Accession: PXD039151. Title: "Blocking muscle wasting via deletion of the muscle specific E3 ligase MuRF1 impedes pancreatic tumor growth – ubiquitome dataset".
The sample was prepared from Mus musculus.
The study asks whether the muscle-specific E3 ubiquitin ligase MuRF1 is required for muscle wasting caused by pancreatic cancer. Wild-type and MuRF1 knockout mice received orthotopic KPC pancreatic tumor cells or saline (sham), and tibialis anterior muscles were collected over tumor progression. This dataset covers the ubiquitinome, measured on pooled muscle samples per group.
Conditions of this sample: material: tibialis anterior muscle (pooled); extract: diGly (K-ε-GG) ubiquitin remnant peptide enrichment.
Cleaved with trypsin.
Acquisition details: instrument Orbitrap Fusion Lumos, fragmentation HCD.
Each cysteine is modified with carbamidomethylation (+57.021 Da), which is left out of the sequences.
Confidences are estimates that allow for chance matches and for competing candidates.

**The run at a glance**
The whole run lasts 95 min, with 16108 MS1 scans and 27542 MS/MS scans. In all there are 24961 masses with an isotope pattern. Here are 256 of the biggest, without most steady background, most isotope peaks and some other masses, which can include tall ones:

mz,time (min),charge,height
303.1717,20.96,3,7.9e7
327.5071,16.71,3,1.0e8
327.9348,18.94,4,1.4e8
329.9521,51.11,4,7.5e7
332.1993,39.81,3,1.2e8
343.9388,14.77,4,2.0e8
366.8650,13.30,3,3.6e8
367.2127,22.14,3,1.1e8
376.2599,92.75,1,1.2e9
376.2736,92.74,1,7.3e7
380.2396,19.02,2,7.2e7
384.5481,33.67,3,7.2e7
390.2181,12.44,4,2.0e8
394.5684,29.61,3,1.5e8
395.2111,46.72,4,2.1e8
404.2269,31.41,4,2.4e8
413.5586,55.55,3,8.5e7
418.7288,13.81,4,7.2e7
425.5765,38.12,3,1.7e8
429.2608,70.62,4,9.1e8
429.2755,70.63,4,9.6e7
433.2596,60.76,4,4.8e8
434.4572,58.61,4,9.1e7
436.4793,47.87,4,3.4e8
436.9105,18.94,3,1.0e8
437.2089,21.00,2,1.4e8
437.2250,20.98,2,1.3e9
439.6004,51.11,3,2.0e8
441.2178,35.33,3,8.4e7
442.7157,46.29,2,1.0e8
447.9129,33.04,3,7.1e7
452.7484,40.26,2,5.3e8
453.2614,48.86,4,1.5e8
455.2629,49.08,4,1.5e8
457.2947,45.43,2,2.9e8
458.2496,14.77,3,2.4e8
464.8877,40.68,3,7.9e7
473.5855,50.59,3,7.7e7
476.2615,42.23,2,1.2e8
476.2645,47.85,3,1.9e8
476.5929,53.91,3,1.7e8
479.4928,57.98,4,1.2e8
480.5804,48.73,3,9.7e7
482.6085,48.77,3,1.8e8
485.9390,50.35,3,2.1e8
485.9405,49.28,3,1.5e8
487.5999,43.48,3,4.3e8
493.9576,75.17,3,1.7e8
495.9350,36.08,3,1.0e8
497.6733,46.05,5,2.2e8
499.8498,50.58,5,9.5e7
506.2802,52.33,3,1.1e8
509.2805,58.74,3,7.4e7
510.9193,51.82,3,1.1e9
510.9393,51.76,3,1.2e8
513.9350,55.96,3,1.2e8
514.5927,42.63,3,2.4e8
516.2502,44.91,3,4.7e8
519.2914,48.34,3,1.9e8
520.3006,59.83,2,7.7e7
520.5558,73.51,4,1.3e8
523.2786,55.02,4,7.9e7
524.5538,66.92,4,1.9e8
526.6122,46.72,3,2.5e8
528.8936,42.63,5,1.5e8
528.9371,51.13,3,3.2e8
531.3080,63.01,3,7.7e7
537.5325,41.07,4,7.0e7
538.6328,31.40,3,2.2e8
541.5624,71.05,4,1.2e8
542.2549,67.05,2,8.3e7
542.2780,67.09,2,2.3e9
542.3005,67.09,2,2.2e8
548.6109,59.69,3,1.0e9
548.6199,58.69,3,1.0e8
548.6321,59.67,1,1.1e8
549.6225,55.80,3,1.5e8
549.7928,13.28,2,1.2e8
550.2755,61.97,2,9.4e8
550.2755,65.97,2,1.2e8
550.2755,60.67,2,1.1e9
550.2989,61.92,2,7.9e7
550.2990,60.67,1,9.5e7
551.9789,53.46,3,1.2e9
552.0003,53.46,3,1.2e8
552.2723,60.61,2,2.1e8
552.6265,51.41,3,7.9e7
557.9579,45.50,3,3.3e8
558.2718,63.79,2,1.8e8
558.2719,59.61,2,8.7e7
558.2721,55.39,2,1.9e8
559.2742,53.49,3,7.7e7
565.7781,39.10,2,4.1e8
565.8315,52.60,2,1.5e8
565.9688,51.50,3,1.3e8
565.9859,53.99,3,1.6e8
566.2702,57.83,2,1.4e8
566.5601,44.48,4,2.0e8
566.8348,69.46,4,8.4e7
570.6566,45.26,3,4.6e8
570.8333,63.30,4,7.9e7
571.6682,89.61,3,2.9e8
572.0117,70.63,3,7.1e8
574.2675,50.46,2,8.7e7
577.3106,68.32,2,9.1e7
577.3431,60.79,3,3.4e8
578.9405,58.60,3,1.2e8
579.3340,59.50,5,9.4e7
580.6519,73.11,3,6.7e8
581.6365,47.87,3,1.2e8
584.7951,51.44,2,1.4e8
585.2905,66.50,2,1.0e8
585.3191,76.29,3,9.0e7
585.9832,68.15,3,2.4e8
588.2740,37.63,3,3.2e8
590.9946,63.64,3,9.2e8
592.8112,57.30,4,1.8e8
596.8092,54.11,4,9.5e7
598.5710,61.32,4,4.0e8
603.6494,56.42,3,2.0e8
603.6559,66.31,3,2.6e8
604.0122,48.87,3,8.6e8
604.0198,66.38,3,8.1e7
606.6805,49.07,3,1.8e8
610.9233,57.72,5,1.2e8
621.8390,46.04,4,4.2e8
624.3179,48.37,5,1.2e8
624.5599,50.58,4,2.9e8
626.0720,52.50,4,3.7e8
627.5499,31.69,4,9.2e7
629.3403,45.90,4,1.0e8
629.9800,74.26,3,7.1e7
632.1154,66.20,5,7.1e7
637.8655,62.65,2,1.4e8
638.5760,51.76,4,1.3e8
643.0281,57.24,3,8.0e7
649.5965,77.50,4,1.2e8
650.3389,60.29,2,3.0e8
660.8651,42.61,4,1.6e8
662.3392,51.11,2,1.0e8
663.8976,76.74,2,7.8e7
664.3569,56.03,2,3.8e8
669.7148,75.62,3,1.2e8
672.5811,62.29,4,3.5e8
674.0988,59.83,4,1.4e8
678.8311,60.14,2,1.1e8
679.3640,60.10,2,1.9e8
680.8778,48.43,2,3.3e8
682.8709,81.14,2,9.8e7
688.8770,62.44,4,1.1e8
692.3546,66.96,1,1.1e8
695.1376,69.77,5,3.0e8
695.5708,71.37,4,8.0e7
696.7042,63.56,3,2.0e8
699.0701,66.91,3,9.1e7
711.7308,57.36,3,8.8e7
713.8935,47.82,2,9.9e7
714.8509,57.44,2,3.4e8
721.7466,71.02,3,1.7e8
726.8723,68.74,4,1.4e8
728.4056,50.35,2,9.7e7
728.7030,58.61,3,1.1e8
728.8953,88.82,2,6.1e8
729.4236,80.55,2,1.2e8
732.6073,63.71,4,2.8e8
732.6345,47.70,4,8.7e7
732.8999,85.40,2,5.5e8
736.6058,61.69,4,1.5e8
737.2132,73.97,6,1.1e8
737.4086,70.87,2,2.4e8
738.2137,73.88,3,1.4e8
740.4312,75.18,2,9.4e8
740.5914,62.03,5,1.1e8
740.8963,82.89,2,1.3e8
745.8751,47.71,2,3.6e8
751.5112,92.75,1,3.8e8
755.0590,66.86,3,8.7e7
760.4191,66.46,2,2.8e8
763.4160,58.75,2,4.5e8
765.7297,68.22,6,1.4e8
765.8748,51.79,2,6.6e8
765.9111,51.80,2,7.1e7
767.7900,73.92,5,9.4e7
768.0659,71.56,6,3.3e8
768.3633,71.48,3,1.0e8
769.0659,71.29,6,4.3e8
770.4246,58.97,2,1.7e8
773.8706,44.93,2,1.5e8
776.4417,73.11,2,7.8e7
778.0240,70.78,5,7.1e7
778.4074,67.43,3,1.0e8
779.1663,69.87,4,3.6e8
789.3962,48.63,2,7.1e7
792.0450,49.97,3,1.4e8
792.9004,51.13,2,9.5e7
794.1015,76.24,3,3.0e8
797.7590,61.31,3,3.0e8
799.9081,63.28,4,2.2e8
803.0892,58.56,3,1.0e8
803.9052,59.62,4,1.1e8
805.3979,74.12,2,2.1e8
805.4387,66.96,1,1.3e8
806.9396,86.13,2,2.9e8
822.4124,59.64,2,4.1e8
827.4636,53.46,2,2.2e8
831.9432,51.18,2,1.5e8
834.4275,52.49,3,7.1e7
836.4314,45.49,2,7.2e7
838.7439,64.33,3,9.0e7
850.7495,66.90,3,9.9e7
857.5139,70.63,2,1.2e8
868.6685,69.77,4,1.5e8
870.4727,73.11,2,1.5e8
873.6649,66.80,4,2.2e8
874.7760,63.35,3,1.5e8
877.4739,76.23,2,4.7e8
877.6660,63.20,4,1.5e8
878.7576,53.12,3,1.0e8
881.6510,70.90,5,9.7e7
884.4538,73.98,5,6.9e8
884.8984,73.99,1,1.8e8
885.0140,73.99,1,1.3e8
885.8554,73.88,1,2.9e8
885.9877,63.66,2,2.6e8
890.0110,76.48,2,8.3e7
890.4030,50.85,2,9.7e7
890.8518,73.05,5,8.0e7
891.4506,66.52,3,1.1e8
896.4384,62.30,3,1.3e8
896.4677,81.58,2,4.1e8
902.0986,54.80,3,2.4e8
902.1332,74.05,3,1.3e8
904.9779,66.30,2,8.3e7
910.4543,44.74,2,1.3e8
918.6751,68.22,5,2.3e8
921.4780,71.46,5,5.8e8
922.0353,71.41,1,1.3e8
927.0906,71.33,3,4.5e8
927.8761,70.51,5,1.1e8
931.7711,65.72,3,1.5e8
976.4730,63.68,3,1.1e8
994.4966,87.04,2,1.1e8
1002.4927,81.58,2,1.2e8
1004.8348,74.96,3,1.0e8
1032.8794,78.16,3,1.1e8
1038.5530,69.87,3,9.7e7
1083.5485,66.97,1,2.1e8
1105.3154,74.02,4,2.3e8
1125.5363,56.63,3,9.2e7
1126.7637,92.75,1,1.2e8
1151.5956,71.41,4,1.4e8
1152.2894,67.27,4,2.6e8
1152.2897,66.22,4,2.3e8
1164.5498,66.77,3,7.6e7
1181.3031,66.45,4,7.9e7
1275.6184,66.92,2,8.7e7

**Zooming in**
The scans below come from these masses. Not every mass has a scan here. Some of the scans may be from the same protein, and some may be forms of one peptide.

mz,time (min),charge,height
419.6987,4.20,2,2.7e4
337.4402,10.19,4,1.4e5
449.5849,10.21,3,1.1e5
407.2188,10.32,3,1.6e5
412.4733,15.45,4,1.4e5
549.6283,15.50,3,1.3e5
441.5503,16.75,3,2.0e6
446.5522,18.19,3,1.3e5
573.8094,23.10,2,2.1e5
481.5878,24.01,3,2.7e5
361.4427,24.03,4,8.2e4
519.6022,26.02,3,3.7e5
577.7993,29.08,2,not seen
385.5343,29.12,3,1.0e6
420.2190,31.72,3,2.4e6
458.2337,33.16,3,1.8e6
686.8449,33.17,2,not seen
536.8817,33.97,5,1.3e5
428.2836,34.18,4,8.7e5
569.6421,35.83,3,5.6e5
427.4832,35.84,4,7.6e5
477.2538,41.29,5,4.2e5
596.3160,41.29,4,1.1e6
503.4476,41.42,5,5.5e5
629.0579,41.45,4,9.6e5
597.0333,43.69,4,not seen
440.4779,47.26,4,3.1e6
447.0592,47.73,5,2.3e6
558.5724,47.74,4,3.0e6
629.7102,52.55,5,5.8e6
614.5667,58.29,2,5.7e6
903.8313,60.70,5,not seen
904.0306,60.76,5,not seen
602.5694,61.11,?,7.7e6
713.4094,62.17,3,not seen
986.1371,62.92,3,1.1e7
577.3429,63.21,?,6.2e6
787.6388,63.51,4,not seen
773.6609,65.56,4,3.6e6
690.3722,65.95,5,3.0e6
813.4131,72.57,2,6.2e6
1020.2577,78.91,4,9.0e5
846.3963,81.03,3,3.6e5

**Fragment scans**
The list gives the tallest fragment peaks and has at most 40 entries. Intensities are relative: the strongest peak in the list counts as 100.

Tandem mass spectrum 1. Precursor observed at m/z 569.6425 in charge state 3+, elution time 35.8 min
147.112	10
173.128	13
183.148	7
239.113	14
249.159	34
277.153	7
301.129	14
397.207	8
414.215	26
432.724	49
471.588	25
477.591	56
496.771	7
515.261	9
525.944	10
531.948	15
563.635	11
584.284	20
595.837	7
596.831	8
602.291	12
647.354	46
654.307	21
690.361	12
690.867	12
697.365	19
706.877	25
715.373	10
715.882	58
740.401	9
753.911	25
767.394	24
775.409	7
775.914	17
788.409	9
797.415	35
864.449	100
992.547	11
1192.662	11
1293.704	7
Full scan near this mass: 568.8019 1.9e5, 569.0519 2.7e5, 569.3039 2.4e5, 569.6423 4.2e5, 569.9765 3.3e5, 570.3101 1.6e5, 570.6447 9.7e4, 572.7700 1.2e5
Best match: IYHTSIKPLEQSYK 0.99
Source protein: Sarcalumenin (Srl, Q7TQ48)
Marked peaks: 864.449 [y7]; 715.882 [y12(2+)]; 477.591 [y12(3+)]; 432.724 [y7(2+)]; 647.354 [y11(2+)]; 797.415 [y13(2+)]; 249.159 [a2]; 414.215 [b3]; 706.877 [y12-18(2+)]; 767.394 [y6]; 654.307 [y5]; 584.284 [b5-18]; 697.365 [b6-18]; 531.948 [y13(3+)]; 239.113 [internal HT]; 301.129 [internal YH]; 690.867 [b12-17(2+)]; 602.291 [b5]; 690.361 [b12-18(2+)]; 992.547 [y8]; 1192.662 [y10]; 563.635 [parent-18(3+)]; 715.373 [b6]; 147.112 [y1]; 788.409 [y13-18(2+)]; 515.261 [b4]; 596.831 [y10(2+)]; 397.207 [y3]; 277.153 [b2]; 1293.704 [y11]; 496.771 [y8(2+)]

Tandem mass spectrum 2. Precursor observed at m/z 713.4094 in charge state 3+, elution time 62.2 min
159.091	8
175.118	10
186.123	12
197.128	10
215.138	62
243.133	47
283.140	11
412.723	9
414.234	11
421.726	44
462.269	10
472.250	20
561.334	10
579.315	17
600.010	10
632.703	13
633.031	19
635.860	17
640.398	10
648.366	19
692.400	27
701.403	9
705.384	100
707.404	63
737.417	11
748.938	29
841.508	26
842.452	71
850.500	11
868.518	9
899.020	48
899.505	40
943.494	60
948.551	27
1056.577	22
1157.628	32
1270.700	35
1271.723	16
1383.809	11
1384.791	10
Best match: ELVDGKLILTLTHGSVVSTR 0.99
Source protein: Fatty acid-binding protein, heart (Fabp3, P11404)
Marked peaks: 705.384 [y7]; 842.452 [y8]; 707.404 [parent-18(3+)]; 215.138 [a2]; 943.494 [y9]; 899.020 [y17(2+)]; 243.133 [b2]; 421.726 [y8(2+)]; 1270.700 [y12]; 1157.628 [y11]; 748.938 [y14(2+)]; 692.400 [y13(2+)]; 948.551 [y18(2+)]; 841.508 [y16(2+)]; 1056.577 [y10]; 472.250 [y9(2+)]; 648.366 [y6]; 635.860 [y12(2+)]; 579.315 [y11(2+)]; 632.703 [y18(3+)]; 186.123 [internal GK]; 1383.809 [y13]; 850.500 [b8-18]; 737.417 [b7-18]; 414.234 [internal DGKL]; 561.334 [y5]; 175.118 [y1]; 462.269 [y4]; 868.518 [b8]; 412.723 [y8-18(2+)]

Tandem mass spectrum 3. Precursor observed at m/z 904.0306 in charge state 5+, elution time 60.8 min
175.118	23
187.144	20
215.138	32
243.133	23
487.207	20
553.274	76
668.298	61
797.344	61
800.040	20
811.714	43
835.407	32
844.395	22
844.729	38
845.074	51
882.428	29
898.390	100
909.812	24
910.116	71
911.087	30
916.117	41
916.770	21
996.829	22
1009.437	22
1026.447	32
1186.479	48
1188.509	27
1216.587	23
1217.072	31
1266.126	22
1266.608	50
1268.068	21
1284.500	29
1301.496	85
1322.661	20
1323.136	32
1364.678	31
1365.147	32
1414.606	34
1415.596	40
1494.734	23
Best match: WYHN(deam)GVELQESSKIHYTNTSGVLTLEILDCQTEDGGTYR as its M+1 isotope 0.60; alternatively WYHNGVELQESSKIHYTN(deam)TSGVLTLEILDCQTEDGGTYR as its M+1 isotope 0.15; alternatively WYHNGVELQESSKIHYTNTSGVLTLEILDCQTEDGGTYR as its M+2 isotope 0.10
Deamidation and a 13C precursor both add about 1 Da.
Source protein: Titin (Ttn, A2ASS6)
Marked peaks, assuming the first: 898.390 [y8]; 1301.496 [y11]; 553.274 [y5]; 668.298 [y6]; 797.344 [y7]; 1266.608 [b22(2+)]; 1186.479 [y10]; 811.714 [b21(3+)]; 916.117 [b24(3+)]; 844.729 [b22(3+)]; 1414.606 [y12]; 1026.447 [y9]; 1323.136 [b23(2+)]; 215.138 [internal LT]; 1365.147 [b24-17(2+)]; 1217.072 [b21(2+)]; 1364.678 [b24-18(2+)]; 882.428 [b23(3+)]; 1284.500 [y11-17]; 1494.734 [b26(2+)]; 175.118 [y1]; 243.133 [internal EL]; 1009.437 [y9-17]; 996.829 [b26(3+)]; 487.207 [b3]; 187.144 [internal LT-28]

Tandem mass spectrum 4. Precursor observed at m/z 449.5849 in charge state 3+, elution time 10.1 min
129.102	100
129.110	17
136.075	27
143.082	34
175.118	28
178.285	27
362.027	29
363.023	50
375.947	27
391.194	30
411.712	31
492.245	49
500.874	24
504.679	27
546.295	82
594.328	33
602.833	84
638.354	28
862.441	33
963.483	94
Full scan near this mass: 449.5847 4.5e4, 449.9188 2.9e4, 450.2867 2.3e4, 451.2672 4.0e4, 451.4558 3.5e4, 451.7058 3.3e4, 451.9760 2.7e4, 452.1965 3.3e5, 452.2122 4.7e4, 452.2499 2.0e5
Best match: AALKTQK(gg)TSER 0.98
Source protein: Titin (Ttn, A2ASS6)
Marked peaks: 963.483 [y7]; 602.833 [y9(2+)]; 546.295 [y8(2+)]; 492.245 [y4]; 143.082 [b2]; 862.441 [y6]; 594.328 [y9-17(2+)]; 391.194 [y3]; 175.118 [y1]; 638.354 [y10(2+)]

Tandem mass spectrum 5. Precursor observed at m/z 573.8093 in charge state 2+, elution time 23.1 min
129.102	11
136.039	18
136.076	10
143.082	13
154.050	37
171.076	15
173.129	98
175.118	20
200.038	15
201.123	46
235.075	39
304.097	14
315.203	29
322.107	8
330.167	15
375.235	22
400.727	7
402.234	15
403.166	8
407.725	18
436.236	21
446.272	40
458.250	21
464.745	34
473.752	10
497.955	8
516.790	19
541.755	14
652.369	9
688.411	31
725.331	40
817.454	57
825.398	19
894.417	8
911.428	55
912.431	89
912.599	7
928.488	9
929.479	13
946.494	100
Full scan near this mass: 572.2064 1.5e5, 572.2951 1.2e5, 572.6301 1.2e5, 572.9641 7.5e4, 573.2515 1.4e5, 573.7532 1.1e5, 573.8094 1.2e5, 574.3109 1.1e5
Best match: SLEEK(gg)ATVR 0.99
Source protein: Titin (Ttn, A2ASS6)
Marked peaks: 946.494 [y7]; 173.129 [a2]; 817.454 [y6]; 201.123 [b2]; 446.272 [y4]; 464.745 [y7-18(2+)]; 688.411 [y5]; 375.235 [y3]; 175.118 [y1]; 330.167 [b3]; 929.479 [y7-17]; 473.752 [y7(2+)]; 928.488 [y7-18]
Probable second peptide in the scan: SM(ox)SVYCSPAK (2+, m/z 573.25): 235.075 [b2]; 315.203 [y3]; 322.107 [b3]; 402.234 [y4]; 725.331 [y6]; 911.428 [y8]

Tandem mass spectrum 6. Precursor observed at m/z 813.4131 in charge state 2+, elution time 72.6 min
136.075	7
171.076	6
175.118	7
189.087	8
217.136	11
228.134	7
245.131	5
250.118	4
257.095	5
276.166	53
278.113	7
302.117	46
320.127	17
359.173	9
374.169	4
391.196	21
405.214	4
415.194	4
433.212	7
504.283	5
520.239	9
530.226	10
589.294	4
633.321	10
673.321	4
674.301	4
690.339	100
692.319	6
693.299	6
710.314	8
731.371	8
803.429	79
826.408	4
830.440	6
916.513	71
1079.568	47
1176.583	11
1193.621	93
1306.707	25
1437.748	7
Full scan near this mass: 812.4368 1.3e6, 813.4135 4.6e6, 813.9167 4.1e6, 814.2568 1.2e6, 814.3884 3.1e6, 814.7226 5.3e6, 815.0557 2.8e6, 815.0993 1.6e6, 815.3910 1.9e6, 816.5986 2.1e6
Best match: STMINYLLGLEDTR 0.99
Source protein: Sarcalumenin (Srl, Q7TQ48)
Marked peaks: 690.339 [y6]; 1193.621 [y10]; 803.429 [y7]; 916.513 [y8]; 276.166 [y2]; 1079.568 [y9]; 302.117 [b3-18]; 1306.707 [y11]; 391.196 [y3]; 320.127 [b3]; 217.136 [internal MI-28]; 1176.583 [y10-17]; 530.226 [b5-17]; 633.321 [y5]; 520.239 [y4]; 359.173 [internal MIN]; 710.314 [b6]; 189.087 [b2]; 1437.748 [y12]; 175.118 [y1]; 136.075 [Y immonium]; 228.134 [internal IN]; 433.212 [b4]; 278.113 [internal NY]; 693.299 [b6-17]; 171.076 [b2-18]; 692.319 [b6-18]; 245.131 [internal MI]; 504.283 [internal INYL]; 405.214 [a4]; 250.118 [internal NY-28]; 415.194 [b4-18]; 673.321 [y6-17]; 374.169 [y3-17]

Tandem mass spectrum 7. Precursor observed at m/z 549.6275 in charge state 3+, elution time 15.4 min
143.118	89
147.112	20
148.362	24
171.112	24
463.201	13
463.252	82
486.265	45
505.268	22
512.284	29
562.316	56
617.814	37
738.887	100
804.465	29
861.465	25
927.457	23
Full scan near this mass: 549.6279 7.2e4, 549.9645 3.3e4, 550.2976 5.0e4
Best match: AVK(gg)DTEAQKVSTQK 0.45; alternatively AVKDTEAQK(gg)VSTQK 0.45
The peaks do not settle the modification site.
Source protein: Titin (Ttn, A2ASS6)
Marked peaks, assuming the first: 738.887 [y12(2+)]; 143.118 [a2]; 463.252 [y4]; 562.316 [y5]; 617.814 [y11(2+)]; 171.112 [b2]; 147.112 [y1]

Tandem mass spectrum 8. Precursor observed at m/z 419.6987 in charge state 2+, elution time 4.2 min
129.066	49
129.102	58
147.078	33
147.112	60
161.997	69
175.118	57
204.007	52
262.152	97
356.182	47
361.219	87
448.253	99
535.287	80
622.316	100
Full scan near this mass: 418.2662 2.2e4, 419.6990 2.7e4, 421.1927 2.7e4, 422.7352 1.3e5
Best match: ESSSSVSR 0.99
Source protein: Titin (Ttn, A2ASS6)
Marked peaks: 622.316 [y6]; 448.253 [y4]; 262.152 [y2]; 361.219 [y3]; 535.287 [y5]; 175.118 [y1]

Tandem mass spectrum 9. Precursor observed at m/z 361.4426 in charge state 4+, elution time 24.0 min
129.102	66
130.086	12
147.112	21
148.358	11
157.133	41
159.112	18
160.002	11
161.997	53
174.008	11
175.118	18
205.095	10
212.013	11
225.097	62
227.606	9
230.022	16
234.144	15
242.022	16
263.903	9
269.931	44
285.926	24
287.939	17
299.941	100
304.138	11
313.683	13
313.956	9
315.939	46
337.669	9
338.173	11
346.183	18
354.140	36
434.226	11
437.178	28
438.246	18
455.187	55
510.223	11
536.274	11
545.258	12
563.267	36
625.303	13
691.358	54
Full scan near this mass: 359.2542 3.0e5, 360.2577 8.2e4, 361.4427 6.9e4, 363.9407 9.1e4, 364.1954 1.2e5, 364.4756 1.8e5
Best match: SHETLAIKEEASK 0.99
Source protein: Titin (Ttn, A2ASS6)
Marked peaks: 129.102 [y1-18]; 225.097 [b2]; 455.187 [b4]; 691.358 [y6]; 354.140 [b3]; 563.267 [y5]; 437.178 [b4-18]; 147.112 [y1]; 346.183 [y6(2+)]; 438.246 [y8(2+)]; 234.144 [y2]; 130.086 [y1-17]; 545.258 [y5-18]; 434.226 [y4]; 337.669 [y6-17(2+)]

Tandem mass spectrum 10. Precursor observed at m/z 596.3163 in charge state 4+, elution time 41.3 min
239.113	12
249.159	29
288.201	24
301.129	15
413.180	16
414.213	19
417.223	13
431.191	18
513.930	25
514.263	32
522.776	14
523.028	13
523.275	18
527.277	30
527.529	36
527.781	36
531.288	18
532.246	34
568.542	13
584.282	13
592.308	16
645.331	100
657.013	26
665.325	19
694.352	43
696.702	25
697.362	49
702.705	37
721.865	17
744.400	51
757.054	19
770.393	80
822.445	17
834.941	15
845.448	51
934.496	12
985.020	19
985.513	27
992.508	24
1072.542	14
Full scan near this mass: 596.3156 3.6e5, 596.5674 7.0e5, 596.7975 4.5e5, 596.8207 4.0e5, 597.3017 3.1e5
Relative to scan 1, this peptide measures about 675.33 Da heavier. Shared peaks include that scan's b3. Moved by the same mass, divided by the ion's charge: scan 1's y1 to 822.445 (y6 here), y3 to 1072.542 (y8 here), y7(2+) to 770.393 (y12(2+) here), y10(2+) to 934.496 (y15(2+) here), y11(2+) to 985.020 (y16(2+) here).
Best match: IYHTSIKPLEQSYKYNELR 0.99
Source protein: Sarcalumenin (Srl, Q7TQ48)
Marked peaks: 770.393 [y12(2+)]; 697.362 [b6-18]; 694.352 [y5]; 702.705 [y17(3+)]; 527.529 [y17(4+)+i]; 527.781 [y17(4+)+2i]; 514.263 [y4-17]; 527.277 [y17(4+)]; 249.159 [a2]; 985.513 [y7]; 657.013 [y16(3+)]; 513.930 [y12(3+)]; 288.201 [y2]; 414.213 [b3]; 665.325 [y10(2+)]; 985.020 [y16(2+)]; 757.054 [y18(3+)]; 531.288 [y4]; 822.445 [y6]; 721.865 [y11(2+)]; 301.129 [internal YH]; 1072.542 [y8]; 584.282 [b5-18]; 934.496 [y15(2+)]; 239.113 [internal HT]
Probable second peptide in the scan: EAFTVIDQNR (2+, m/z 596.80): 417.223 [y3]; 532.246 [y4]; 645.331 [y5]; 744.400 [y6]; 845.448 [y7]; 992.508 [y8]

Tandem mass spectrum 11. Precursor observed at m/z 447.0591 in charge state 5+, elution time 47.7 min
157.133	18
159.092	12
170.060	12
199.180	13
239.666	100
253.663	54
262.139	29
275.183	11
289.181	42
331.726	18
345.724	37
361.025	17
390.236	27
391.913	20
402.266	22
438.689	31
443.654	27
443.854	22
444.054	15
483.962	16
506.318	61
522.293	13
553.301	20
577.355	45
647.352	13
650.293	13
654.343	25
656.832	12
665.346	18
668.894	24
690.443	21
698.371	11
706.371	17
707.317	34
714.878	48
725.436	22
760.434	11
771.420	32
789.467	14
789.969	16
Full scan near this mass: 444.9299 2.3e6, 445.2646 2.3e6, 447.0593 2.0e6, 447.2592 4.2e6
Best match: VRIHALLVDRYLQTYKDK 0.99
Source protein: Sarcalumenin (Srl, Q7TQ48)
Marked peaks: 506.318 [b4]; 253.663 [b4(2+)]; 714.878 [y11(2+)]; 577.355 [b5]; 289.181 [b5(2+)]; 345.724 [b6(2+)]; 771.420 [y12(2+)]; 262.139 [y2]; 443.654 [parent-17(5+)]; 390.236 [y3]; 654.343 [y5]; 668.894 [b11(2+)]; 443.854 [parent-17(5+)+i]; 402.266 [b7(2+)]; 725.436 [b12(2+)]; 690.443 [b6]; 553.301 [y4]; 391.913 [b10(3+)]; 665.346 [y10(2+)]; 706.371 [y11-17(2+)]; 789.969 [b13(2+)+i]; 483.962 [b12(3+)]; 444.054 [parent-17(5+)+2i]; 789.467 [b13(2+)]; 656.832 [y10-17(2+)]

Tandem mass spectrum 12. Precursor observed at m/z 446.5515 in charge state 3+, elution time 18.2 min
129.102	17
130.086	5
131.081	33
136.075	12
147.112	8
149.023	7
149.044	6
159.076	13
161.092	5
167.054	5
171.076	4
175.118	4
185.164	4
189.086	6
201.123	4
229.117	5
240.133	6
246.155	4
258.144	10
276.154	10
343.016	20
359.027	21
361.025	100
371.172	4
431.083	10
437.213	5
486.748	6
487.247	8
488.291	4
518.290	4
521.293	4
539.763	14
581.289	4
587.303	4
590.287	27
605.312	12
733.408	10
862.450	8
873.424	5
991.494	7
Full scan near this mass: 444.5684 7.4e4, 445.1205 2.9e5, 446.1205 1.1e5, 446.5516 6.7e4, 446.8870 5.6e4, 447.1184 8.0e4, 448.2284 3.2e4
Best match: SATSEEKSLEEK 0.99
Source protein: Titin (Ttn, A2ASS6)
Marked peaks: 131.081 [a2]; 590.287 [y10(2+)]; 129.102 [y1-18]; 539.763 [y9(2+)]; 159.076 [b2]; 605.312 [y5]; 258.144 [y2-18]; 276.154 [y2]; 733.408 [y6]; 862.450 [y7]; 487.247 [y8-18(2+)]; 147.112 [y1]; 991.494 [y8]; 130.086 [y1-17]; 587.303 [y5-18]; 581.289 [y10-18(2+)]

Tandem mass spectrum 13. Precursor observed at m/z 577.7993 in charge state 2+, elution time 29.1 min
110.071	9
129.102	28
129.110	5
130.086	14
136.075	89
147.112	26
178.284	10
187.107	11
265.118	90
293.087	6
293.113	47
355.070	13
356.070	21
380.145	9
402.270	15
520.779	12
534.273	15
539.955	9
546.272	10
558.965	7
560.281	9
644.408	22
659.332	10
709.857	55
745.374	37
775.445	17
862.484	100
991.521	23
Best match: YESMK(gg)AALK 0.99
Source protein: Titin (Ttn, A2ASS6)
Marked peaks: 862.484 [y7]; 265.118 [a2]; 136.075 [Y immonium]; 293.113 [b2]; 129.102 [y1-18]; 147.112 [y1]; 991.521 [y8]; 644.408 [y5]; 775.445 [y6]; 402.270 [y4]; 130.086 [y1-17]; 380.145 [b3]

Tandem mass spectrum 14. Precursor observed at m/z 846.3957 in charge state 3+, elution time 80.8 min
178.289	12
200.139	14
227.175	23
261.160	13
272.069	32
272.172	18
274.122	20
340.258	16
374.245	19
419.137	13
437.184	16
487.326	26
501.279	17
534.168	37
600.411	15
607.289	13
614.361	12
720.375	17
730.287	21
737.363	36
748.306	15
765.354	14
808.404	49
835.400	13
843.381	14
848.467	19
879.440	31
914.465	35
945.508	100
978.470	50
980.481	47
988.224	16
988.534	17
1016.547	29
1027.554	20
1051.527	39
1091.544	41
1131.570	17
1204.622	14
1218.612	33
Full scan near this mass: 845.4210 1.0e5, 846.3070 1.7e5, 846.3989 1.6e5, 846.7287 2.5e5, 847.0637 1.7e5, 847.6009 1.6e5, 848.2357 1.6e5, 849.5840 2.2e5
Best match: CQ(-nh3)FDLTLSEELSDAPSFITQPR 0.40
Source protein: Titin (Ttn, A2ASS6), if the peptide is right
Marked peaks: 945.508 [y8]; 1051.527 [y19-17(2+)]; 534.168 [b4]; 1218.612 [y11]; 272.069 [b2]; 1016.547 [y9]; 730.287 [b6-18]; 848.467 [y7]; 272.172 [y2]; 1131.570 [y10]; 501.279 [y4]; 748.306 [b6]; 843.381 [b7-18]; 261.160 [internal FI]; 419.137 [b3]; 614.361 [y5]

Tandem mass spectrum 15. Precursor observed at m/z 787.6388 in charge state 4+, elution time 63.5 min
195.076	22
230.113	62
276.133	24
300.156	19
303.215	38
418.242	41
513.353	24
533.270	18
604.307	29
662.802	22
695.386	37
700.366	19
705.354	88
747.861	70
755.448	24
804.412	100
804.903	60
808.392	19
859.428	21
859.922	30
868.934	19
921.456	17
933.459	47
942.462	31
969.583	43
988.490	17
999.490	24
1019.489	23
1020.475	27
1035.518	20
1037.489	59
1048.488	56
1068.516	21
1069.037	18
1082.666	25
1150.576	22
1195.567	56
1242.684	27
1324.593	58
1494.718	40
Best match: TQSTFKNTEINFQLGIEFDEVTADDRK as its M+1 isotope 0.85; alternatively TQSTFKNTEINFQ(deam)LGIEFDEVTADDRK 0.15
Deamidation and a 13C precursor both add about 1 Da.
Source protein: Fatty acid-binding protein, heart (Fabp3, P11404)
Marked peaks, assuming the first: 804.412 [y7]; 705.354 [y6]; 747.861 [y13(2+)]; 230.113 [b2]; 1037.489 [b9]; 1324.593 [y11]; 1048.488 [y9]; 1195.567 [y10]; 933.459 [y8]; 418.242 [y3]; 1494.718 [y13]; 303.215 [y2]; 859.922 [y15-17(2+)]; 604.307 [y5]; 1020.475 [b9-17]; 276.133 [internal FQ]; 1019.489 [b9-18]; 662.802 [y11(2+)]; 1150.576 [b10]; 859.428 [y15-18(2+)]; 300.156 [internal GIE]; 533.270 [y4]

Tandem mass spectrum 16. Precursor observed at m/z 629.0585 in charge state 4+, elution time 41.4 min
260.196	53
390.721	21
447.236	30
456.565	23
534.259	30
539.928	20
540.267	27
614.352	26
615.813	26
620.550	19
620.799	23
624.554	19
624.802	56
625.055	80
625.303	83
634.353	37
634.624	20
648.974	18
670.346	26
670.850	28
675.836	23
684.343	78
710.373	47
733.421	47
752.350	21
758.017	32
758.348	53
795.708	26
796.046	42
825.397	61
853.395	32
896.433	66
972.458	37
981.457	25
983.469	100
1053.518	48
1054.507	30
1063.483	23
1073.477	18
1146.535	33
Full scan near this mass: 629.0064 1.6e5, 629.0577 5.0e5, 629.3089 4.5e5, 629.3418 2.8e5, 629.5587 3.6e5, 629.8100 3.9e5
Best match: KLKEN(deam)GHFQFHYSADGTYELK 0.90
Source protein: Titin (Ttn, A2ASS6)
Marked peaks: 983.469 [y9]; 625.303 [parent-17(4+)+2i]; 625.055 [parent-17(4+)+i]; 684.343 [b11(2+)]; 896.433 [y8]; 825.397 [y7]; 624.802 [parent-17(4+)]; 758.348 [y19(3+)+i]; 260.196 [y2]; 710.373 [y6]; 796.046 [y20(3+)+i]; 972.458 [b17-18(2+)]; 1146.535 [y10]; 853.395 [y14(2+)]; 758.017 [y19(3+)]; 540.267 [b13(3+)+i]; 614.352 [b5]; 795.708 [y20(3+)]; 615.813 [b10(2+)]; 981.457 [b17(2+)]; 675.836 [b11-17(2+)]; 456.565 [b11(3+)]; 539.928 [b13(3+)]; 624.554 [parent-18(4+)]

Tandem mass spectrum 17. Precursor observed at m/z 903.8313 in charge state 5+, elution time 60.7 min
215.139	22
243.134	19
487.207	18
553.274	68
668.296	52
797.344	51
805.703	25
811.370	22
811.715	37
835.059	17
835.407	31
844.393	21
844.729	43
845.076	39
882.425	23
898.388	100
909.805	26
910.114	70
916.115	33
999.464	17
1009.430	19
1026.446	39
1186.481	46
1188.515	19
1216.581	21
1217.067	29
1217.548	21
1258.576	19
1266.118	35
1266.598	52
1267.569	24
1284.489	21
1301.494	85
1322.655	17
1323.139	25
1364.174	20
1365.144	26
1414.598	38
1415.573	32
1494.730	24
Best match: WYHNGVELQESSKIHYTNTSGVLTLEILDCQTEDGGTYR as its M+1 isotope 0.60; alternatively WYHNGVELQESSKIHYTN(deam)TSGVLTLEILDCQTEDGGTYR 0.20
Deamidation and a 13C precursor both add about 1 Da.
Source protein: Titin (Ttn, A2ASS6), if the peptide is right
Marked peaks, assuming the first: 898.388 [y8]; 1301.494 [y11]; 553.274 [y5]; 668.296 [y6]; 797.344 [y7]; 1186.481 [y10]; 844.729 [b22(3+)+i]; 1026.446 [y9]; 1414.598 [y12]; 1266.118 [b22(2+)]; 215.139 [internal LT]; 811.370 [b21(3+)]; 1216.581 [b21(2+)]; 844.393 [b22(3+)]; 1284.489 [y11-17]; 1364.174 [b24-18(2+)]; 243.134 [internal EL]; 1009.430 [y9-17]; 487.207 [b3]; 999.464 [b8]; 1322.655 [b23(2+)]

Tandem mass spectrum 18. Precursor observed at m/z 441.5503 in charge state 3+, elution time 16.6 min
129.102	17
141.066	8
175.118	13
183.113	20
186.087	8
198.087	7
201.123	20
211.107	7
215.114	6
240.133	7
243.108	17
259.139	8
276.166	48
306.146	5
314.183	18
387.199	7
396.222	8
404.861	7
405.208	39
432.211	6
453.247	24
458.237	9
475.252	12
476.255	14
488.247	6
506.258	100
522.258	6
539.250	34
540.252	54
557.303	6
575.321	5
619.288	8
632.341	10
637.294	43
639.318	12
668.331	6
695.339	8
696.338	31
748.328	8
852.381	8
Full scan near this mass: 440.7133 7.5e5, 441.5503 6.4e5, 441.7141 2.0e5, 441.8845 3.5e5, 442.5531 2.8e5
Best match: EVK(gg)SQMTETR 0.99
Source protein: Titin (Ttn, A2ASS6)
Marked peaks: 506.258 [y4]; 276.166 [y2]; 637.294 [y5]; 405.208 [y3]; 539.250 [y8-17(2+)]; 453.247 [b3-18]; 201.123 [a2]; 175.118 [y1]; 458.237 [internal K(gg)SQ]; 748.328 [y6-17]; 619.288 [y5-18]; 259.139 [y2-17]; 852.381 [y7]; 211.107 [b2-18]; 387.199 [y3-18]; 557.303 [internal VK(gg)SQ]; 668.331 [b5-18]; 488.247 [y4-18]

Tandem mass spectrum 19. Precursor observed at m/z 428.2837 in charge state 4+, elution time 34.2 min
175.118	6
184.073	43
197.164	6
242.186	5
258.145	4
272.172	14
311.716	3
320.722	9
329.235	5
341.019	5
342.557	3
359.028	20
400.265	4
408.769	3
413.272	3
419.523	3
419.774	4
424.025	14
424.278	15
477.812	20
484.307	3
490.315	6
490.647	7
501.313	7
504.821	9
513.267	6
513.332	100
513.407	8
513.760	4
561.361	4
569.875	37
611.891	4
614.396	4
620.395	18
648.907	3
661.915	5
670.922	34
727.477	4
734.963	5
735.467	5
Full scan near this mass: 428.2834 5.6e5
Best match: KIKTTLAARILTKPR 0.99
Source protein: Titin (Ttn, A2ASS6)
Marked peaks: 513.332 [y9(2+)]; 569.875 [y10(2+)]; 670.922 [y12(2+)]; 477.812 [y8(2+)]; 620.395 [y11(2+)]; 424.278 [parent-17(4+)+i]; 272.172 [y2]; 424.025 [parent-17(4+)]; 504.821 [y9-17(2+)]; 501.313 [y4]; 490.647 [y13(3+)+i]; 490.315 [y13(3+)]; 175.118 [y1]; 661.915 [y12-18(2+)]; 735.467 [y13(2+)+i]; 734.963 [y13(2+)]; 242.186 [b2]; 727.477 [y6]; 400.265 [y3]; 561.361 [y10-17(2+)]; 614.396 [y5]; 611.891 [y11-17(2+)]; 342.557 [y9(3+)]

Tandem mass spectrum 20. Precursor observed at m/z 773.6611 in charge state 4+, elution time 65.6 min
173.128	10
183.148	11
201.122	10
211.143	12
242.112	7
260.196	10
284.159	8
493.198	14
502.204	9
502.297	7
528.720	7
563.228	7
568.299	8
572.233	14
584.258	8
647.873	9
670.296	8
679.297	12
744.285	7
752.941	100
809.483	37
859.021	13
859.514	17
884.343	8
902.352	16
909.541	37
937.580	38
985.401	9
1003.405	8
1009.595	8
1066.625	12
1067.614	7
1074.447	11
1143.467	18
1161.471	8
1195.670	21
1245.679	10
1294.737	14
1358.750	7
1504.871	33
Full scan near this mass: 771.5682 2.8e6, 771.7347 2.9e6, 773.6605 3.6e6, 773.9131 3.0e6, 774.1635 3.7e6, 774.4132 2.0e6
Best match: NFHGQCSATASLTVLPLVEEPPREVVLK 0.99
Source protein: Titin (Ttn, A2ASS6)
Marked peaks: 752.941 [y13(2+)]; 937.580 [y8]; 809.483 [y14(2+)]; 909.541 [y16(2+)]; 1504.871 [y13]; 1195.670 [y10]; 1143.467 [b11-18]; 902.352 [b8]; 1294.737 [y11]; 572.233 [b11-18(2+)]; 493.198 [b9-18(2+)]; 859.021 [y15(2+)]; 211.143 [internal LP]; 679.297 [b13-18(2+)]; 1066.625 [y9]; 1074.447 [b10]; 183.148 [internal LP-28]; 201.122 [internal SL]; 173.128 [internal SL-28]; 260.196 [y2]; 1245.679 [y23-18(2+)]; 502.204 [b9(2+)]; 647.873 [y11(2+)]; 985.401 [b9-18]; 1009.595 [y18(2+)]; 1161.471 [b11]; 568.299 [internal PLVEE]; 584.258 [b5]; 884.343 [b8-18]; 1003.405 [b9]; 502.297 [y13(3+)]; 744.285 [b6]; 528.720 [b10-18(2+)]

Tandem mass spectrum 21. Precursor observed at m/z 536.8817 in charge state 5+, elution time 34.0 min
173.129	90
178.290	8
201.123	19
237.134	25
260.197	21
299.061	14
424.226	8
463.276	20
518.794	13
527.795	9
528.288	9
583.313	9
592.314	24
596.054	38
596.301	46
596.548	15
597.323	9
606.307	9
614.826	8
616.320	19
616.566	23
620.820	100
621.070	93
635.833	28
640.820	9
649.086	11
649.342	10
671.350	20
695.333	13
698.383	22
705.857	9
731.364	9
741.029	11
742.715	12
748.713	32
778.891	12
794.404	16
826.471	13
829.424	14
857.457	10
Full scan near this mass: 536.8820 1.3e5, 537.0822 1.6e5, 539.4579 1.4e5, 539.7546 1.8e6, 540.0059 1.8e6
Best match: SIVHEEVTKTSQASEEVKTHAEIK 0.99
Source protein: Titin (Ttn, A2ASS6)
Marked peaks: 173.129 [a2]; 748.713 [y20(3+)]; 635.833 [y11(2+)]; 237.134 [internal VH]; 592.314 [y10(2+)]; 698.383 [y6]; 260.197 [y2]; 463.276 [y8(2+)]; 671.350 [y12(2+)]; 201.123 [b2]; 794.404 [b7]; 829.424 [y15(2+)]; 695.333 [b6]; 826.471 [y7]; 518.794 [y9-18(2+)]; 778.891 [y14(2+)]; 741.029 [b20(3+)]; 527.795 [y9(2+)]; 606.307 [b11(2+)]; 705.857 [b13(2+)]; 583.313 [y10-18(2+)]; 597.323 [b11-18(2+)]; 424.226 [y11(3+)]

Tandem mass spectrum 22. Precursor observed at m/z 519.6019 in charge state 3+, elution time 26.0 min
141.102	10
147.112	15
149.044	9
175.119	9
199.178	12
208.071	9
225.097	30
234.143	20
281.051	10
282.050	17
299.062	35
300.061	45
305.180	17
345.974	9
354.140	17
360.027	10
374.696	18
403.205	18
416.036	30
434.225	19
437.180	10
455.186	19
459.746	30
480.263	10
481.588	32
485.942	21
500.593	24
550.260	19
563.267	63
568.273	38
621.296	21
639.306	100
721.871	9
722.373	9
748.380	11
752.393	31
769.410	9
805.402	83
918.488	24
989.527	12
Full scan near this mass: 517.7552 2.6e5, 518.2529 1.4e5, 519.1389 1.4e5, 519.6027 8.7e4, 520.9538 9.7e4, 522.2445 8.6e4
Compared with scan 9, this peptide measures about 114.04 Da heavier. The peaks in common include that scan's b2, b3, b4, y1, y2, y4 and y5. Moved by the same mass, divided by the ion's charge: scan 9's y6 to 805.402, y6(2+) to 403.205.
Best match: SHETLAIK(gg)EEASK 0.99
Source protein: Titin (Ttn, A2ASS6)
Marked peaks: 639.306 [b6]; 805.402 [y6]; 563.267 [y5]; 568.273 [b5]; 752.393 [b7]; 459.746 [y7(2+)]; 225.097 [b2]; 918.488 [y7]; 621.296 [b6-18]; 234.143 [y2]; 550.260 [b5-18]; 434.225 [y4]; 455.186 [b4]; 403.205 [y6(2+)]; 354.140 [b3]; 305.180 [y3]; 147.112 [y1]; 989.527 [y8]; 437.180 [b4-18]

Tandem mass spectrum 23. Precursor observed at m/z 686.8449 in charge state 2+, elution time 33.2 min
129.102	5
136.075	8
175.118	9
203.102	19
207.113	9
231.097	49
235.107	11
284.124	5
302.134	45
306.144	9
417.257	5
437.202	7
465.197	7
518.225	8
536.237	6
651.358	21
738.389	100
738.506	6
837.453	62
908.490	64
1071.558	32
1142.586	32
Best match: TEAYAVSSFK(gg)R 0.99
Source protein: Titin (Ttn, A2ASS6)
Marked peaks: 738.389 [y5]; 908.490 [y7]; 837.453 [y6]; 231.097 [b2]; 302.134 [b3]; 1071.558 [y8]; 1142.586 [y9]; 651.358 [y4]; 203.102 [a2]; 235.107 [internal AY]; 175.118 [y1]; 207.113 [internal AY-28]; 306.144 [internal AYA]; 518.225 [b5-18]; 136.075 [Y immonium]; 437.202 [a4]; 465.197 [b4]; 536.237 [b5]; 284.124 [b3-18]; 417.257 [y2]

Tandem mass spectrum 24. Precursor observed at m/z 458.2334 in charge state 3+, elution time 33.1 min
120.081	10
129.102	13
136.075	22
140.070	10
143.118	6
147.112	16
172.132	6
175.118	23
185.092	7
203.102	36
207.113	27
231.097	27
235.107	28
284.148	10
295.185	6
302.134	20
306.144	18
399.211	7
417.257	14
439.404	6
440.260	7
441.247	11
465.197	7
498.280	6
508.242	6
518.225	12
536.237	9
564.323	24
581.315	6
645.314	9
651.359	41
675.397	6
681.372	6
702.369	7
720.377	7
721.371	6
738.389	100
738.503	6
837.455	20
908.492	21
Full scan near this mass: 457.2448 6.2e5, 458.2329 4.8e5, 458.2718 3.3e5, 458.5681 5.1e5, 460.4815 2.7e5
The same neutral mass as scan 23, at another charge and at about the same time. The peaks in common include that scan's b4, b5, y1, y2, y4, y5, y6 and y7.
Best match: TEAYAVSSFK(gg)R 0.99
Source protein: Titin (Ttn, A2ASS6)
Marked peaks: 738.389 [y5]; 651.359 [y4]; 203.102 [a2]; 235.107 [internal AY]; 231.097 [b2]; 207.113 [internal AY-28]; 564.323 [y3]; 175.118 [y1]; 136.075 [Y immonium]; 908.492 [y7]; 302.134 [b3]; 837.455 [y6]; 306.144 [internal AYA]; 417.257 [y2]; 518.225 [b5-18]; 120.081 [F immonium]; 536.237 [b5]; 465.197 [b4]; 720.377 [y5-18]; 508.242 [a5]

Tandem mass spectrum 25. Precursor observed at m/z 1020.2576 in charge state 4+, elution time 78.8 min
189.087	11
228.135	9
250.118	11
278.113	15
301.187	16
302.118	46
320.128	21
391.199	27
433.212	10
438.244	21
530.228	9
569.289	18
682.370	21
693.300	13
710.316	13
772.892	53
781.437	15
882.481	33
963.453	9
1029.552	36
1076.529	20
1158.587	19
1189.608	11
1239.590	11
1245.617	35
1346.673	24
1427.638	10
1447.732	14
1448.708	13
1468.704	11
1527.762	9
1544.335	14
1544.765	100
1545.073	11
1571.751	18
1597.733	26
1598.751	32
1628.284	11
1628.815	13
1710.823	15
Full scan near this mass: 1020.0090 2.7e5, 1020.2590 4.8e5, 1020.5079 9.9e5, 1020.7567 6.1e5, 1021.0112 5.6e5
Against scan 6, the neutral mass is about 2452.19 Da heavier. Recurring here: that scan's b2, b3, b4 and b6.
Best match: STMINYLLGLEDTR(cit)YQLYTGAEPTTSEFTVLMHGPK 0.50; alternatively STMINYLLGLEDTRYQLYTGAEPTTSEFTVLMHGPK as its M+1 isotope 0.30; alternatively STMINYLLGLEDTRYQ(deam)LYTGAEPTTSEFTVLMHGPK 0.05
Source protein: Sarcalumenin (Srl, Q7TQ48)
Marked peaks, assuming the first: 1544.765 [y14]; 772.892 [y14(2+)]; 302.118 [b3-18]; 1029.552 [y9]; 1245.617 [y11]; 882.481 [y8]; 1598.751 [b28(2+)]; 391.199 [internal INY]; 1346.673 [y12]; 320.128 [b3]; 438.244 [y4]; 682.370 [y6]; 1158.587 [y10]; 1571.751 [y28(2+)]; 569.289 [y5]; 301.187 [y3]; 781.437 [y7]; 278.113 [internal NY]; 1447.732 [y13]; 710.316 [b6]; 693.300 [b6-17]; 1628.284 [y29(2+)]; 250.118 [internal NY-28]; 189.087 [b2]; 433.212 [b4]; 530.228 [b5-17]; 228.135 [internal IN]; 1527.762 [y14-17]

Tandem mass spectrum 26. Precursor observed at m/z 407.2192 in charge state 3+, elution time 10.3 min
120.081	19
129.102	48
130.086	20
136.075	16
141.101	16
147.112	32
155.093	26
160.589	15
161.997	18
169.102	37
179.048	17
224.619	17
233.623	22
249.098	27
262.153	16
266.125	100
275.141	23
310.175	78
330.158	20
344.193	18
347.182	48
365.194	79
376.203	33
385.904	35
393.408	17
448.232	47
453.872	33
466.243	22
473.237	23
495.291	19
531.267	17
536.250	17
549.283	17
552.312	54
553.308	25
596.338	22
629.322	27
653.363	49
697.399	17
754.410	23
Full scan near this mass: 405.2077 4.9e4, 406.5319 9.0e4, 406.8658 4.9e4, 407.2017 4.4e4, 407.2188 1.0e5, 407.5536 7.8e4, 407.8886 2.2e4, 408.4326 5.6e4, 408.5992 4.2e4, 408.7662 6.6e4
Best match: HQVTTTK(gg)YK 0.99
Source protein: Titin (Ttn, A2ASS6)
Marked peaks: 266.125 [b2]; 365.194 [b3]; 310.175 [y2]; 552.312 [y3]; 653.363 [y4]; 347.182 [b3-18]; 129.102 [y1-18]; 448.232 [b4-18]; 147.112 [y1]; 249.098 [b2-17]; 275.141 [b5-18(2+)]; 754.410 [y5]; 233.623 [b4(2+)]; 466.243 [b4]; 130.086 [y1-17]; 344.193 [internal TK(gg)]; 224.619 [b4-18(2+)]; 549.283 [b5-18]; 136.075 [Y immonium]

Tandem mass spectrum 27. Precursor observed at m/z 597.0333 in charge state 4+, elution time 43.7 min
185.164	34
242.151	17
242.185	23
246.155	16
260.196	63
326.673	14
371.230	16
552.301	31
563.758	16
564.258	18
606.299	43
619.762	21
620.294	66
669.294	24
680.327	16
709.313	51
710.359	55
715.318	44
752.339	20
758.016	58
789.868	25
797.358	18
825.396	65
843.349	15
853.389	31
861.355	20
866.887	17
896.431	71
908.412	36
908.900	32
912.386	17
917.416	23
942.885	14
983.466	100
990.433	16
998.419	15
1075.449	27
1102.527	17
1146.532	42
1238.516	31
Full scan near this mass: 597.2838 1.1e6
Relative to scan 16, this peptide measures about 128.10 Da lighter. Shared peaks include scan 16's y2, y6, y7, y8, y9, y10, y14(2+) and y19(3+). Moved by the same mass, divided by the ion's charge: scan 16's b11(2+) to 620.294 (b10(2+) here), b17(2+) to 917.416 (b16(2+) here).
Best match: LKEN(deam)GHFQFHYSADGTYELK 0.85
Source protein: Titin (Ttn, A2ASS6)
Marked peaks: 983.466 [y9]; 896.431 [y8]; 620.294 [b10(2+)]; 825.396 [y7]; 260.196 [y2]; 758.016 [y19(3+)]; 710.359 [y6]; 709.313 [b18(3+)]; 715.318 [y18(3+)]; 1146.532 [y10]; 908.412 [b16-18(2+)]; 908.900 [b16-17(2+)]; 552.301 [y4]; 853.389 [y14(2+)]; 242.185 [b2]; 917.416 [b16(2+)]; 1102.527 [b9]; 866.887 [b15(2+)]; 680.327 [b6]; 990.433 [b17-17(2+)]; 371.230 [b3]

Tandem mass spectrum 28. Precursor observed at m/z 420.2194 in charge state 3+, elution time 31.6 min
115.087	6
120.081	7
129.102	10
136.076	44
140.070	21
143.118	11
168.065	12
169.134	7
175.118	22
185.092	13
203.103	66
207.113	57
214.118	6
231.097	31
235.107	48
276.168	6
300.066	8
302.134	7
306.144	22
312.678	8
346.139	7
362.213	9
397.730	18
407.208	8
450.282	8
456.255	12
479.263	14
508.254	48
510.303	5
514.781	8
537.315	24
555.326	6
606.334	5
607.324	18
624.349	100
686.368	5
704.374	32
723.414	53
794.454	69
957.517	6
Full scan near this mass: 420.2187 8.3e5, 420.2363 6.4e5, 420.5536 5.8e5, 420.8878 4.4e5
Against scan 23, the neutral mass is about 114.04 Da lighter. Recurring here: that scan's b2, b3 and y1. Shifted by that mass: that scan's y4 to 537.315, y5 to 624.349, y6 to 723.414, y7 to 794.454, y8 to 957.517.
Best match: TEAYAVSSFKR 0.99
Source protein: Titin (Ttn, A2ASS6)
Marked peaks: 624.349 [y5]; 794.454 [y7]; 203.103 [a2]; 207.113 [internal AY-28]; 723.414 [y6]; 235.107 [internal AY]; 136.076 [Y immonium]; 231.097 [b2]; 537.315 [y4]; 175.118 [y1]; 306.144 [internal AYA]; 607.324 [y5-17]; 397.730 [y7(2+)]; 479.263 [y8(2+)]; 362.213 [y6(2+)]; 450.282 [y3]; 514.781 [y9(2+)]; 312.678 [y5(2+)]; 120.081 [F immonium]; 302.134 [b3]; 276.168 [internal FK]; 957.517 [y8]; 606.334 [y5-18]

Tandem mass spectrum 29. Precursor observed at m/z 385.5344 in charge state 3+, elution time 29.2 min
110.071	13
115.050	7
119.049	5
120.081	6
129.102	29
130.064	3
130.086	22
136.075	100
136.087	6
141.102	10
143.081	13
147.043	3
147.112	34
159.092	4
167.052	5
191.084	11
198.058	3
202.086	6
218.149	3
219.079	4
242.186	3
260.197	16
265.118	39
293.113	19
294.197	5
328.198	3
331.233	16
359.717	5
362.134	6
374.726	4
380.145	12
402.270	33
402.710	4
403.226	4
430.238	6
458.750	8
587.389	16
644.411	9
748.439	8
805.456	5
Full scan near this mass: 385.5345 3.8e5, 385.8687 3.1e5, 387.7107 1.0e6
Same neutral mass as scan 13, at another charge and at about the same time. Shared peaks include scan 13's b2, b3, y1, y4 and y5.
Best match: YESMK(gg)AALK 0.99
Source protein: Titin (Ttn, A2ASS6)
Marked peaks: 136.075 [Y immonium]; 265.118 [a2]; 147.112 [y1]; 402.270 [y4]; 129.102 [y1-18]; 130.086 [y1-17]; 293.113 [b2]; 331.233 [y3]; 260.197 [y2]; 143.081 [internal AA]; 380.145 [b3]; 191.084 [internal SM-28]; 644.411 [y5]; 362.134 [b3-18]; 219.079 [internal SM]; 242.186 [y2-18]

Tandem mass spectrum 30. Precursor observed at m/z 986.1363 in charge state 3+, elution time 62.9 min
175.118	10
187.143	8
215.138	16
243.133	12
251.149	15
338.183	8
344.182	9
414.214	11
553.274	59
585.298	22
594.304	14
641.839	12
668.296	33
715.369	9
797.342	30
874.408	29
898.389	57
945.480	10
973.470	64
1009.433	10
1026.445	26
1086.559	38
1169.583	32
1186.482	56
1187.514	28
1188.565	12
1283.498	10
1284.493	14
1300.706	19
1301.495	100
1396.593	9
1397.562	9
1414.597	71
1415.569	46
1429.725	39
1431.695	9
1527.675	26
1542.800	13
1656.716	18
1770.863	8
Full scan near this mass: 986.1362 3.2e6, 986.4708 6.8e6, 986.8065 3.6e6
Best match: IHYTNTSGVLTLEILDCQTEDGGTYR 0.99
Source protein: Titin (Ttn, A2ASS6)
Marked peaks: 1301.495 [y11]; 1414.597 [y12]; 973.470 [b9]; 553.274 [y5]; 898.389 [y8]; 1186.482 [y10]; 1429.725 [b13]; 1086.559 [b10]; 668.296 [y6]; 1169.583 [b11-18]; 797.342 [y7]; 874.408 [b8]; 1026.445 [y9]; 1527.675 [y13]; 585.298 [b11-18(2+)]; 1300.706 [b12]; 1656.716 [y14]; 215.138 [internal LT]; 251.149 [b2]; 1284.493 [y11-17]; 594.304 [b11(2+)]; 1542.800 [b14]; 641.839 [b12-18(2+)]; 243.133 [internal LE]; 414.214 [b3]; 945.480 [a9]; 1283.498 [y11-18]; 1009.433 [y9-17]; 175.118 [y1]; 715.369 [b13(2+)]; 344.182 [internal TLE]; 1397.562 [y12-17]; 1396.593 [y12-18]; 187.143 [internal LT-28]; 338.183 [y2]

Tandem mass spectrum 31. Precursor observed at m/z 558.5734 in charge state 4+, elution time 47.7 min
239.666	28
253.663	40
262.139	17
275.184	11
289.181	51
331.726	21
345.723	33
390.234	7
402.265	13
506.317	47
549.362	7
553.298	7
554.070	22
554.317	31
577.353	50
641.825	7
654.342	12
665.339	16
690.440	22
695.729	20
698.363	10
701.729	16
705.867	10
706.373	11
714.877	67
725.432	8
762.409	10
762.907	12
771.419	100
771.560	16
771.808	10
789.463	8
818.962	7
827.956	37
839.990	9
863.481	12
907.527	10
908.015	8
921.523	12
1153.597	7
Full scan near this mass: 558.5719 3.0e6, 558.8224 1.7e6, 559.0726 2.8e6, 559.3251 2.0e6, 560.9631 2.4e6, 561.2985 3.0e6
Same neutral mass as scan 11, at another charge and at about the same time. Recurring here: scan 11's b13(2+), y2, y3, y4, y5, y10(2+), y11(2+) and y12(2+).
Best match: VRIHALLVDRYLQTYKDK 0.99
Source protein: Sarcalumenin (Srl, Q7TQ48)
Marked peaks: 771.419 [y12(2+)]; 714.877 [y11(2+)]; 289.181 [b5(2+)]; 577.353 [b5]; 506.317 [b4]; 253.663 [b4(2+)]; 827.956 [y13(2+)]; 345.723 [b6(2+)]; 554.317 [parent-17(4+)]; 690.440 [b6]; 554.070 [parent-18(4+)]; 695.729 [b17(3+)]; 262.139 [y2]; 665.339 [y10(2+)]; 402.265 [b7(2+)]; 654.342 [y5]; 762.907 [y12-17(2+)]; 921.523 [b15(2+)]; 863.481 [y14(2+)]; 706.373 [y11-18(2+)+i]; 705.867 [y11-18(2+)]; 762.409 [y12-18(2+)]; 839.990 [b14(2+)]; 789.463 [b13(2+)]; 725.432 [b12(2+)]; 390.234 [y3]; 549.362 [a5]; 818.962 [y13-18(2+)]; 553.298 [y4]

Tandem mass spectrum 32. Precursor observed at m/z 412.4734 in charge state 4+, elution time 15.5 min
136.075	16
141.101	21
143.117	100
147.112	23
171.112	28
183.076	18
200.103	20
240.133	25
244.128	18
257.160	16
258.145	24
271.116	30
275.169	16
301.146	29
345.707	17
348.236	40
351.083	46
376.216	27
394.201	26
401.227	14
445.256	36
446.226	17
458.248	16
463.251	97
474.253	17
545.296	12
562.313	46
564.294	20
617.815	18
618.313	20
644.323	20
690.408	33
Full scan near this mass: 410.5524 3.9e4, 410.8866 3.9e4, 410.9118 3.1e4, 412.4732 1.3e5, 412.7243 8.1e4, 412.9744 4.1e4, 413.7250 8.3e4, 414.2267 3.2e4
Best match: AVK(gg)DTEAQKVSTQK 0.99
Source protein: Titin (Ttn, A2ASS6)
Marked peaks: 143.117 [a2]; 463.251 [y4]; 562.313 [y5]; 445.256 [y8(2+)]; 690.408 [y6]; 171.112 [b2]; 376.216 [y3]; 258.145 [y2-17]; 147.112 [y1]; 200.103 [internal AQ]; 618.313 [y11(2+)+i]; 617.815 [y11(2+)]; 345.707 [y6(2+)]; 446.226 [y4-17]; 257.160 [y2-18]; 275.169 [y2]; 401.227 [y7-17(2+)]; 545.296 [y5-17]

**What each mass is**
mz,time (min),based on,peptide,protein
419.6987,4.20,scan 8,ESSSSVSR,Ttn
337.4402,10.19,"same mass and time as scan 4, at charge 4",AALKTQK(gg)TSER,Ttn
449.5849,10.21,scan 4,AALKTQK(gg)TSER,Ttn
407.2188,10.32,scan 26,HQVTTTK(gg)YK,Ttn
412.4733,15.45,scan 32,AVK(gg)DTEAQKVSTQK,Ttn
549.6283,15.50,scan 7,AVK(gg)DTEAQKVSTQK (site uncertain),Ttn
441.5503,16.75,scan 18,EVK(gg)SQMTETR,Ttn
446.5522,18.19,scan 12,SATSEEKSLEEK,Ttn
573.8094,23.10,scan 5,SLEEK(gg)ATVR,Ttn
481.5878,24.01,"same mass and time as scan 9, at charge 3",SHETLAIKEEASK,Ttn
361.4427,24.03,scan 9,SHETLAIKEEASK,Ttn
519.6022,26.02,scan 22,SHETLAIK(gg)EEASK,Ttn
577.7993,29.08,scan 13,YESMK(gg)AALK,Ttn
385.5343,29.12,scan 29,YESMK(gg)AALK,Ttn
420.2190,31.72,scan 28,TEAYAVSSFKR,Ttn
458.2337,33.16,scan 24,TEAYAVSSFK(gg)R,Ttn
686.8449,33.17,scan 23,TEAYAVSSFK(gg)R,Ttn
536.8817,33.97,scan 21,SIVHEEVTKTSQASEEVKTHAEIK,Ttn
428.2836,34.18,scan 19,KIKTTLAARILTKPR,Ttn
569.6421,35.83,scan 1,IYHTSIKPLEQSYK,Srl
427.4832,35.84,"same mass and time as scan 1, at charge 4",IYHTSIKPLEQSYK,Srl
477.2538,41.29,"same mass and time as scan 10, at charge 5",IYHTSIKPLEQSYKYNELR,Srl
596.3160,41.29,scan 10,IYHTSIKPLEQSYKYNELR,Srl
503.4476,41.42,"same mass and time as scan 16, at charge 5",KLKEN(deam)GHFQFHYSADGTYELK,Ttn
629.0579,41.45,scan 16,KLKEN(deam)GHFQFHYSADGTYELK,Ttn
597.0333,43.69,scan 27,LKEN(deam)GHFQFHYSADGTYELK,Ttn
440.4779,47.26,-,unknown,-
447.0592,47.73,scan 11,VRIHALLVDRYLQTYKDK,Srl
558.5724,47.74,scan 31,VRIHALLVDRYLQTYKDK,Srl
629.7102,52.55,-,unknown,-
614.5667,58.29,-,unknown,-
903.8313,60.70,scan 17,WYHNGVELQESSKIHYTNTSGVLTLEILDCQTEDGGTYR as its M+1 isotope (uncertain),"Ttn, if the peptide is right"
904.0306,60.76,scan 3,WYHN(deam)GVELQESSKIHYTNTSGVLTLEILDCQTEDGGTYR as its M+1 isotope (uncertain),Ttn
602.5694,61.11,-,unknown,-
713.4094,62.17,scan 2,ELVDGKLILTLTHGSVVSTR,Fabp3
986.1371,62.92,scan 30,IHYTNTSGVLTLEILDCQTEDGGTYR,Ttn
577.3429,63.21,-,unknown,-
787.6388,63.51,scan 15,TQSTFKNTEINFQLGIEFDEVTADDRK as its M+1 isotope,Fabp3
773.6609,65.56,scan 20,NFHGQCSATASLTVLPLVEEPPREVVLK,Ttn
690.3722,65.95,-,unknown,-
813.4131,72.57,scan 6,STMINYLLGLEDTR,Srl
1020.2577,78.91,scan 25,STMINYLLGLEDTR(cit)YQLYTGAEPTTSEFTVLMHGPK (modification uncertain),Srl
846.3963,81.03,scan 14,CQ(-nh3)FDLTLSEELSDAPSFITQPR (only a guess),"Ttn, if the peptide is right"

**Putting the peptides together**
- Scans 1, 6, 10, 11, 25 and 31: 5 peptides of Sarcalumenin (Srl, Q7TQ48). These scans cover residues 62-80, 106-141 and 339-356 of its 472 residues.
- Scans 2 and 15: 2 peptides of Fatty acid-binding protein, heart (Fabp3, P11404). These scans cover residues 54-80 and 108-127 of its 133 residues.
- Scans 3, 4, 5, 7, 8, 9, 12, 13, 16, 18, 19, 20, 21, 22, 23, 24, 26, 27, 28, 29, 30 and 32: 17 peptides of Titin (Ttn, A2ASS6). These scans cover residues 34049-34056, 34132-34147, 34196-34234, 34280-34290, 34302-34311, 34327-34357, 34396-34404, 34546-34566, 34732-34745, 34778-34790, 34808-34831 and 34999-35026 of its 35213 residues. Scans 14 and 17 may belong here too.